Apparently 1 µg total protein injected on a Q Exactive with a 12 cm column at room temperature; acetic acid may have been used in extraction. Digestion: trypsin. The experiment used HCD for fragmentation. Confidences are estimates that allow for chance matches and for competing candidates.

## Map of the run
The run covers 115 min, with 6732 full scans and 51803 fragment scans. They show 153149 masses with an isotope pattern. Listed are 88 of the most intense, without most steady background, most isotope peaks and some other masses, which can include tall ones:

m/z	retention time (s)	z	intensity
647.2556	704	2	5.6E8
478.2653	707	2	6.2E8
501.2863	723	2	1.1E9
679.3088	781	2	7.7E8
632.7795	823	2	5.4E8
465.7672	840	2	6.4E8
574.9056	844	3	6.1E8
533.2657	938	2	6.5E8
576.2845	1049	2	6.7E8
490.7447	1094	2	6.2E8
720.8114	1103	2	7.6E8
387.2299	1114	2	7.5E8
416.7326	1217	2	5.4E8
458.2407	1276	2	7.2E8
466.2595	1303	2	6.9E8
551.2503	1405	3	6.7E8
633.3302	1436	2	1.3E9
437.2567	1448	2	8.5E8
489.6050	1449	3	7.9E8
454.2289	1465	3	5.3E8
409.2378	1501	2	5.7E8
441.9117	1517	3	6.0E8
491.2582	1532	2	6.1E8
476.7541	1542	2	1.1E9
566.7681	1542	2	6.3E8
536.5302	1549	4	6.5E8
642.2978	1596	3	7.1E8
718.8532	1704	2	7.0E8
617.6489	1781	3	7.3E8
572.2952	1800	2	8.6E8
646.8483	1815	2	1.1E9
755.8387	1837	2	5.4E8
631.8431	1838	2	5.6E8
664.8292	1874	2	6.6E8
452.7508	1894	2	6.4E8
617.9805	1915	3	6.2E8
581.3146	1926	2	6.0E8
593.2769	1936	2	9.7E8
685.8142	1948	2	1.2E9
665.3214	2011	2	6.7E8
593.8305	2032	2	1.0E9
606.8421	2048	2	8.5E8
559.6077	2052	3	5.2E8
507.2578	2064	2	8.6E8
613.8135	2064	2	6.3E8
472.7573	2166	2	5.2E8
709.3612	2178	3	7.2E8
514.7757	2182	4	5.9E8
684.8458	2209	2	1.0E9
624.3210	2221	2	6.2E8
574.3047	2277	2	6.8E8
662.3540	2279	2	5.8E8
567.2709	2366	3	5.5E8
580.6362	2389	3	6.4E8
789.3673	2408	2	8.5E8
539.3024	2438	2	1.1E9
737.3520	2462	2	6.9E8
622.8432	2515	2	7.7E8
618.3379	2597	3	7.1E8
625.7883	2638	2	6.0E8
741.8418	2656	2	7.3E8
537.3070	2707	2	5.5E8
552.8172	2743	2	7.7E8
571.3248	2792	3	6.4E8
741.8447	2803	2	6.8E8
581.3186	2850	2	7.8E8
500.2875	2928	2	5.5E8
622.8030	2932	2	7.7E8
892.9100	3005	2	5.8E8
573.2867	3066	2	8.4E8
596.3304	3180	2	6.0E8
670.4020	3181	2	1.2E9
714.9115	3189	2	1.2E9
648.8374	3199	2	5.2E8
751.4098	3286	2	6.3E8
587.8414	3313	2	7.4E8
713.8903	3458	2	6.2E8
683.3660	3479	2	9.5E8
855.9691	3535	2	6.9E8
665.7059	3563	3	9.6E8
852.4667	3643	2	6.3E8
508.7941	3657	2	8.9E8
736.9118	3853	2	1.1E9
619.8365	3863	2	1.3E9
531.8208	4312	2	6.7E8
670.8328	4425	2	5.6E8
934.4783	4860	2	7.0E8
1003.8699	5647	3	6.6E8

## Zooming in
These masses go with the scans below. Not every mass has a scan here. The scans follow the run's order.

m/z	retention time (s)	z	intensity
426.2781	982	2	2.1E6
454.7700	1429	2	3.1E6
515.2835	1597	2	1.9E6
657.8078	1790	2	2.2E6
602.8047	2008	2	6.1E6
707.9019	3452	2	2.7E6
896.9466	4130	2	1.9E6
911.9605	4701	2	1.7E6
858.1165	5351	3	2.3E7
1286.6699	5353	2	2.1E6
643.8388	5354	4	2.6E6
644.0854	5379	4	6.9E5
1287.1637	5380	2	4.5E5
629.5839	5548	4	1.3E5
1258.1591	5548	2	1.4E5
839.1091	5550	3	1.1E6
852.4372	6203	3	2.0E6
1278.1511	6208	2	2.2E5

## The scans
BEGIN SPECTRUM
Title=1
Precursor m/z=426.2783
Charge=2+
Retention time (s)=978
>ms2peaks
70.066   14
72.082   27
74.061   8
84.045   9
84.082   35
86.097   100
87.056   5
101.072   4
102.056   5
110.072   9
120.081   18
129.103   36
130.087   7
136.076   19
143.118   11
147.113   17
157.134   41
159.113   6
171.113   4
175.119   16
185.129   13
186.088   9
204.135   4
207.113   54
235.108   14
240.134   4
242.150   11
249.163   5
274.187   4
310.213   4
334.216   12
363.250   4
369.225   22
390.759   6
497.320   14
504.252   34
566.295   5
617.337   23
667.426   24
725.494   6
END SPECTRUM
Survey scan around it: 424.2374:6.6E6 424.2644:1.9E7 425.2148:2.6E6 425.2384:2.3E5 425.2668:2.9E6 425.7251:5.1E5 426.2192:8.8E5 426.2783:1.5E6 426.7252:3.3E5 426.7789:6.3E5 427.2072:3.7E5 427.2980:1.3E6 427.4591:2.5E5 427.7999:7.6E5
Assignment: AIGIKPPR
Assignment confidence: confident, 99%
Annotation: 70.066 imm. P; 84.082 imm. K-NH3; 86.097 imm. L/I; 143.118 internal-IG-CO; 157.134 a2; 171.113 internal-IG; 175.119 y1; 185.129 b2; 242.150 b3; 249.163 y4++; 334.216 y6++; 369.225 y3; 390.759 y7++; 497.320 y4; 667.426 y6

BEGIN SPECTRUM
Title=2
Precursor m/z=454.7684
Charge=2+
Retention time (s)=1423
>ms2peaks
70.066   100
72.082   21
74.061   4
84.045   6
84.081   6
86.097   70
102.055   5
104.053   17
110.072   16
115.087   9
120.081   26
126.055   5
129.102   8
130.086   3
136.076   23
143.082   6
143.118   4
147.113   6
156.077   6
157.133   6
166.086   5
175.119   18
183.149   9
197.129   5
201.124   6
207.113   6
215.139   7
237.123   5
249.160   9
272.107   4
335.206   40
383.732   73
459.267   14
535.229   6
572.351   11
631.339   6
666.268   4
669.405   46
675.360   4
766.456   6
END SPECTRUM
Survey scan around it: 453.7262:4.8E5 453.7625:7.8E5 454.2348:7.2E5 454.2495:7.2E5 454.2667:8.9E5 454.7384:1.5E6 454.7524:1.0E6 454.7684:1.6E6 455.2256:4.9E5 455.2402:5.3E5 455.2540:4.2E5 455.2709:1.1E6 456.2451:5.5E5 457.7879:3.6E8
Assignment: AAPPIGNLR
Assignment confidence: confident, 99%
Annotation: 70.066 imm. P; 86.097 imm. L/I; 115.087 a2; 143.082 b2; 175.119 y1; 335.206 y6++; 383.732 y7++; 459.267 y4; 572.351 y5; 669.405 y6; 766.456 y7

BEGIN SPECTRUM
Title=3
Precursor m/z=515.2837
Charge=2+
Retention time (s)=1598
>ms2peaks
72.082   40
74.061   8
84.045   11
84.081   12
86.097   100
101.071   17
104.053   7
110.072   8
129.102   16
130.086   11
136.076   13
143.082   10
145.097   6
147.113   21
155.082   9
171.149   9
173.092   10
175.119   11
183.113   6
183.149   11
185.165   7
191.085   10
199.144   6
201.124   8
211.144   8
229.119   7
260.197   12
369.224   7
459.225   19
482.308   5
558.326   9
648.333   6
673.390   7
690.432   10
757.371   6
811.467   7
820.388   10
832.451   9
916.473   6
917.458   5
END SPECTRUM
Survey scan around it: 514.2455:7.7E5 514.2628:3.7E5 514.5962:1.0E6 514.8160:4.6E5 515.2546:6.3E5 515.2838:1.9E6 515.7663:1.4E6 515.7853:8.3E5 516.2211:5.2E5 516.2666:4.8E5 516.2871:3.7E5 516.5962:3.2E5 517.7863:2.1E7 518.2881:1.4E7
Assignment: LDQGQLDIK
Assignment confidence: confident, 99%
Annotation: 84.045 imm. Q-NH3; 84.081 imm. K-NH3; 86.097 imm. L/I; 101.071 imm. Q; 129.102 y1-H2O; 130.086 y1-NH3; 147.113 y1; 201.124 a2; 229.119 b2; 260.197 y2; 673.390 y6; 916.473 y8

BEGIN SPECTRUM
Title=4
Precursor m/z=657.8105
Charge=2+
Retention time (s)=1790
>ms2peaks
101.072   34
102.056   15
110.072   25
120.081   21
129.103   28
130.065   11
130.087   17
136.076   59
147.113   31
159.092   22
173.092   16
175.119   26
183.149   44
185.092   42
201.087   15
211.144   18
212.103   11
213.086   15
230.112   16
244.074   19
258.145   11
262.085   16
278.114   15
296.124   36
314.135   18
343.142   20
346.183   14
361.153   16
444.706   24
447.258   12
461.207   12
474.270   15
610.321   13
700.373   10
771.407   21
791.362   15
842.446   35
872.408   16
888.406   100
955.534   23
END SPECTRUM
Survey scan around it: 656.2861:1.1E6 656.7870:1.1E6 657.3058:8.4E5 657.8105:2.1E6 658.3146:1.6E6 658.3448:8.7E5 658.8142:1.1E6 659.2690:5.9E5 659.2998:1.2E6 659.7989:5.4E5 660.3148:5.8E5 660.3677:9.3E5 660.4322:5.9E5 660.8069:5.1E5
Assignment: DPTQDFYATQK as its M+1 isotope
Assignment confidence: fairly confident, 85%
Annotation: 101.072 imm. Q; 120.081 imm. F; 129.103 y1-H2O; 130.087 y1-NH3; 136.076 imm. Y; 147.113 y1; 185.092 a2; 213.086 b2; 258.145 y2-NH3; 296.124 b3-H2O; 314.135 b3; 447.258 y4; 610.321 y5; 872.408 y7

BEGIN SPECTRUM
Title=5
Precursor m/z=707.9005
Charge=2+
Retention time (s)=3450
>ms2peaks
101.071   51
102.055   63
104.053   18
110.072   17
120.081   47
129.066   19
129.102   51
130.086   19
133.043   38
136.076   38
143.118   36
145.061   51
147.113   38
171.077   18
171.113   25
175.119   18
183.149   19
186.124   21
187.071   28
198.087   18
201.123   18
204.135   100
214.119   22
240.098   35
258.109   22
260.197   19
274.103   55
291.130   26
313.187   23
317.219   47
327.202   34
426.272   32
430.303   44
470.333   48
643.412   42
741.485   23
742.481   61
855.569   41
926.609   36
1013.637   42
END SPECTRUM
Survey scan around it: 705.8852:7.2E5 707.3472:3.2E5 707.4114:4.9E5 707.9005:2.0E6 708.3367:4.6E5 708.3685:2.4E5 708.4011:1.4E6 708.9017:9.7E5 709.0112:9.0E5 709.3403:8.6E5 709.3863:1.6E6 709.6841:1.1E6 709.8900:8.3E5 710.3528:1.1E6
Assignment: SGEQSALVNVLIGK
Assignment confidence: confident, 99%
Annotation: 101.071 imm. Q; 102.055 imm. E; 129.102 y1-H2O; 130.086 y1-NH3; 143.118 internal-IG-CO; 145.061 b2; 147.113 y1; 171.113 internal-IG; 186.124 y2-H2O; 187.071 internal-GE; 204.135 y2; 214.119 internal-VN; 240.098 internal-EQ-H2O; 258.109 internal-EQ; 274.103 b3; 313.187 internal-VNV; 317.219 y3; 327.202 internal-LVN; 426.272 internal-LVNV; 430.303 y4; 643.412 y6; 742.481 y7; 855.569 y8; 926.609 y9; 1013.637 y10

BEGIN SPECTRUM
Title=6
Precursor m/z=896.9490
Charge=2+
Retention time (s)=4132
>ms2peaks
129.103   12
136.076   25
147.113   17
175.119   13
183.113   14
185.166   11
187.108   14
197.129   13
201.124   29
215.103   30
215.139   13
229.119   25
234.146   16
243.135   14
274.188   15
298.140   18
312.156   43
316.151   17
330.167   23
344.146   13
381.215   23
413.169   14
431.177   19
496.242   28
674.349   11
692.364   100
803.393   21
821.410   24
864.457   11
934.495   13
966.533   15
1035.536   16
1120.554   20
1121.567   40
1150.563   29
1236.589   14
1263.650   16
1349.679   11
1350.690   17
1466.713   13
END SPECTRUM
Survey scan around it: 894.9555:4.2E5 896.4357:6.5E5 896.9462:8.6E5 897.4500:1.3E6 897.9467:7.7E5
Assignment: VDLDSLDTLEPVDFSK
Assignment confidence: confident, 99%
Annotation: 129.103 y1-H2O; 147.113 y1; 183.113 internal-SL-H2O; 187.108 a2; 197.129 internal-PV; 201.124 internal-SL; 215.103 b2; 215.139 internal-TL; 229.119 internal-DL; 234.146 y2; 243.135 internal-LE; 298.140 internal-LDS-H2O; 312.156 internal-PVD; 316.151 internal-LDS; 330.167 internal-LDT; 344.146 internal-DLD; 381.215 y3; 431.177 internal-DLDS; 496.242 y4; 674.349 y6-H2O; 692.364 y6; 803.393 y7-H2O; 821.410 y7; 934.495 y8; 1035.536 y9; 1150.563 y10; 1263.650 y11; 1350.690 y12

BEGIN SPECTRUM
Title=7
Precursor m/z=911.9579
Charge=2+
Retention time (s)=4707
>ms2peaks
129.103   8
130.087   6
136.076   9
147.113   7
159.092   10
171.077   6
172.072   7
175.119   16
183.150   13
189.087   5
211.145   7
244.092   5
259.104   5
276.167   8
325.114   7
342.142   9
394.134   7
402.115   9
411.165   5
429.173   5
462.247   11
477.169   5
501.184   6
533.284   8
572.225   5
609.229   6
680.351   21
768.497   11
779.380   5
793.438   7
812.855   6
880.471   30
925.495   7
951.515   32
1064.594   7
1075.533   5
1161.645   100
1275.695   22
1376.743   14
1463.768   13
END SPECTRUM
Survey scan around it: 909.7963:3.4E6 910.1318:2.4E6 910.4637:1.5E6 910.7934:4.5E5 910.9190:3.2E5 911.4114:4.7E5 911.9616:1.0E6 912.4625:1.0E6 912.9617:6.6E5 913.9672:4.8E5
Assignment: GNSTSTNPIASIFAWTR
Assignment confidence: confident, 99%
Annotation: 159.092 imm. W; 171.077 internal-ST-H2O; 172.072 b2; 175.119 y1; 183.150 internal-PI-CO; 189.087 internal-ST; 211.145 internal-PI; 259.104 b3; 276.167 y2; 342.142 b4-H2O; 429.173 b5-H2O; 462.247 y3; 533.284 y4; 680.351 y5; 793.438 y6; 880.471 y7; 951.515 y8; 1064.594 y9; 1161.645 y10; 1275.695 y11; 1376.743 y12; 1463.768 y13

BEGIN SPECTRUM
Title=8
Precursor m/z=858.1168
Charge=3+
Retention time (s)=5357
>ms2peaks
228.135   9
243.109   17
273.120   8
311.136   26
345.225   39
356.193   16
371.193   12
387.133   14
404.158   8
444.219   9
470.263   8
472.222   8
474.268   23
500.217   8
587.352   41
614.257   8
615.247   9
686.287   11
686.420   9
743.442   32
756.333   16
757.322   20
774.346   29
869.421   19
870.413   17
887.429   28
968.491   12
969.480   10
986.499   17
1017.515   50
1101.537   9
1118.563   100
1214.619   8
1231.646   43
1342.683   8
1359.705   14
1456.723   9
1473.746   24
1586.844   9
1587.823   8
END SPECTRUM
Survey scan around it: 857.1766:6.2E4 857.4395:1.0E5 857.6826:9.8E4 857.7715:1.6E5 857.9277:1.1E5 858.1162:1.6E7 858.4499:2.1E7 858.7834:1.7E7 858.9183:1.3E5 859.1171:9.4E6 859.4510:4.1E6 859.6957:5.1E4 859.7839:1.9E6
Assignment: QSGMIDAALVLNQLTC[+57.0215]NGVLEGIR
Assignment confidence: confident, 99%
Annotation: 228.135 internal-LN; 243.109 internal-NQ; 273.120 b3; 345.225 y3; 356.193 internal-LNQ; 371.193 internal-IDAA; 387.133 b4-NH3; 404.158 b4; 474.268 y4; 500.217 b5-NH3; 587.352 y5; 614.257 b6-H2O; 615.247 b6-NH3; 686.287 b7-NH3; 686.420 y6; 743.442 y7; 756.333 b8-H2O; 757.322 b8-NH3; 774.346 b8; 869.421 b9-H2O; 887.429 b9; 968.491 b10-H2O; 969.480 b10-NH3; 986.499 b10; 1017.515 y9; 1101.537 y10-NH3; 1118.563 y10; 1214.619 y11-NH3; 1231.646 y11; 1342.683 y12-NH3; 1359.705 y12; 1456.723 y13-NH3; 1473.746 y13; 1586.844 y14

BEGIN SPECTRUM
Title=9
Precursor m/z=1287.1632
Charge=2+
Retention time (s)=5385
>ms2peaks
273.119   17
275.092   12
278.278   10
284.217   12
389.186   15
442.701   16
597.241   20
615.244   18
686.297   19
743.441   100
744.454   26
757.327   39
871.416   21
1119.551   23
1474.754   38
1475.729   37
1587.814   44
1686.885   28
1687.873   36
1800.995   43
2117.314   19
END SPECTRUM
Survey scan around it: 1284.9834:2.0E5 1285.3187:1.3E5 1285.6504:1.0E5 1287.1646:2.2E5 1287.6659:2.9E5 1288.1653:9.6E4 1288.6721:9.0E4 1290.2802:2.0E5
Relative to scan 8, this peptide measures about 0.98 Da heavier. The peaks in common include scan 8's b3 and y7. Moved by the same mass: scan 8's y10 to 1119.551, y14 to 1587.814.
Assignment: QSGMIDAALVLNQLTC[+57.0215]N[+0.9840]GVLEGIR
Assignment confidence: fairly confident, 90%
Annotation: 273.119 b3; 389.186 internal-SGMI; 615.244 b6-NH3; 743.441 y7; 1119.551 y10; 1587.814 y14; 1686.885 y15

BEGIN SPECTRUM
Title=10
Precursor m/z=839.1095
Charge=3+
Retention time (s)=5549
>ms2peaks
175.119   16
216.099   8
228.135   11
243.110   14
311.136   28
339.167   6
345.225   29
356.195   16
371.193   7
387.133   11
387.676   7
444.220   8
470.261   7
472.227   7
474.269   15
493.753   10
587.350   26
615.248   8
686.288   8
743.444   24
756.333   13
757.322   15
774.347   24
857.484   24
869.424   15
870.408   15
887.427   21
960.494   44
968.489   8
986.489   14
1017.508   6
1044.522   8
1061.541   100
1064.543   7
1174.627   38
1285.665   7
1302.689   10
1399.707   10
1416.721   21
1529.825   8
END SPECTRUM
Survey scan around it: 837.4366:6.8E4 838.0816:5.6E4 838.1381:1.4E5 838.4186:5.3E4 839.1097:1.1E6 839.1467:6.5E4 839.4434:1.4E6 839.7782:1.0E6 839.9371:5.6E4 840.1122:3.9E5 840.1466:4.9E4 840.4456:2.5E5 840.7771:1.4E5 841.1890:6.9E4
Relative to scan 8, the neutral mass is about 57.02 Da lighter. Recurring here: scan 8's b8, b9, b10, y3, y4, y5 and y7. Shifted by that mass: scan 8's b3 to 216.099 (b2 here), y9 to 960.494, y10 to 1061.541, y11 to 1174.627, y12 to 1302.689.
Assignment: QSGMIDAALVLNQLTCNGVLEGIR
Assignment confidence: confident, 99%
Annotation: 175.119 y1; 216.099 b2; 228.135 internal-LN; 243.110 internal-NQ; 345.225 y3; 356.195 internal-LNQ; 371.193 internal-IDAA; 387.133 b4-NH3; 474.269 y4; 587.350 y5; 615.248 b6-NH3; 686.288 b7-NH3; 743.444 y7; 756.333 b8-H2O; 757.322 b8-NH3; 774.347 b8; 857.484 y8; 869.424 b9-H2O; 870.408 b9-NH3; 887.427 b9; 960.494 y9; 968.489 b10-H2O; 986.489 b10; 1044.522 y10-NH3; 1061.541 y10; 1174.627 y11; 1285.665 y12-NH3; 1302.689 y12; 1399.707 y13-NH3; 1416.721 y13; 1529.825 y14

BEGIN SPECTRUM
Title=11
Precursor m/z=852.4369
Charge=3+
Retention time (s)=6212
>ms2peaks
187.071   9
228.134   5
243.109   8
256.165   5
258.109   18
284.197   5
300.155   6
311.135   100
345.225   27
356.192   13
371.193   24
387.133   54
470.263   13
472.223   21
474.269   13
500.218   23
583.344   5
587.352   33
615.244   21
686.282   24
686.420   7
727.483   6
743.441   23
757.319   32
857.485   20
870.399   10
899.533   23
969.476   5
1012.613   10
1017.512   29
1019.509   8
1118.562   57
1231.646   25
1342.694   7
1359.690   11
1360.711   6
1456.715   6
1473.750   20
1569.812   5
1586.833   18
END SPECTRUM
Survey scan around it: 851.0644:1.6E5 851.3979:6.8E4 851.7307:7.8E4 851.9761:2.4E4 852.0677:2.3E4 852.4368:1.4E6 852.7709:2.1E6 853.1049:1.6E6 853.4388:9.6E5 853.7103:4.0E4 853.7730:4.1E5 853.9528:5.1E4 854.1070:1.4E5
Against scan 8, the neutral mass is about 17.04 Da lighter. Recurring here: scan 8's y5, y6, y7, y9, y10, y11, y13 and y14. Moved by the same mass: that scan's b8 to 757.319, b9 to 870.399, b10 to 969.476.
Assignment: [-17.0265]-QSGMIDAALVLNQLTC[+57.0215]NGVLEGIR
Assignment confidence: confident, 99%
Annotation: 187.071 internal-DA; 228.134 internal-LN; 243.109 internal-NQ; 256.165 internal-AAL; 258.109 internal-DAA; 284.197 internal-ALV; 300.155 internal-IDA; 345.225 y3; 356.192 internal-LNQ; 371.193 internal-IDAA; 387.133 b4; 472.223 a5; 474.269 y4; 500.218 b5; 587.352 y5; 615.244 b6; 686.282 b7; 686.420 y6; 743.441 y7; 757.319 b8; 857.485 y8; 870.399 b9; 969.476 b10; 1017.512 y9; 1118.562 y10; 1231.646 y11; 1456.715 y13-NH3; 1473.750 y13; 1569.812 y14-NH3; 1586.833 y14

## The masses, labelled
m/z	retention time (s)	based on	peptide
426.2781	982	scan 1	AIGIKPPR
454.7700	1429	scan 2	AAPPIGNLR
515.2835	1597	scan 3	LDQGQLDIK
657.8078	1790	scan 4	DPTQDFYATQK as its M+1 isotope
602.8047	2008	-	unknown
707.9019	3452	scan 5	SGEQSALVNVLIGK
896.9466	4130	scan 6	VDLDSLDTLEPVDFSK
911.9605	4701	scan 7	GNSTSTNPIASIFAWTR
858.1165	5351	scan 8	QSGMIDAALVLNQLTC[+57.0215]NGVLEGIR
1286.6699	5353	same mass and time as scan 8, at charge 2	QSGMIDAALVLNQLTC[+57.0215]NGVLEGIR
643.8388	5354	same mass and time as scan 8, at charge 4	QSGMIDAALVLNQLTC[+57.0215]NGVLEGIR
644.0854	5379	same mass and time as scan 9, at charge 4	QSGMIDAALVLNQLTC[+57.0215]N[+0.9840]GVLEGIR
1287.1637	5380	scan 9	QSGMIDAALVLNQLTC[+57.0215]N[+0.9840]GVLEGIR
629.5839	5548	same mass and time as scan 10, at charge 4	QSGMIDAALVLNQLTCNGVLEGIR
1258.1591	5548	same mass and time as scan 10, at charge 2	QSGMIDAALVLNQLTCNGVLEGIR
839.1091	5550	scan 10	QSGMIDAALVLNQLTCNGVLEGIR
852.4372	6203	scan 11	[-17.0265]-QSGMIDAALVLNQLTC[+57.0215]NGVLEGIR
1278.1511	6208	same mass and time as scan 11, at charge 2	[-17.0265]-QSGMIDAALVLNQLTC[+57.0215]NGVLEGIR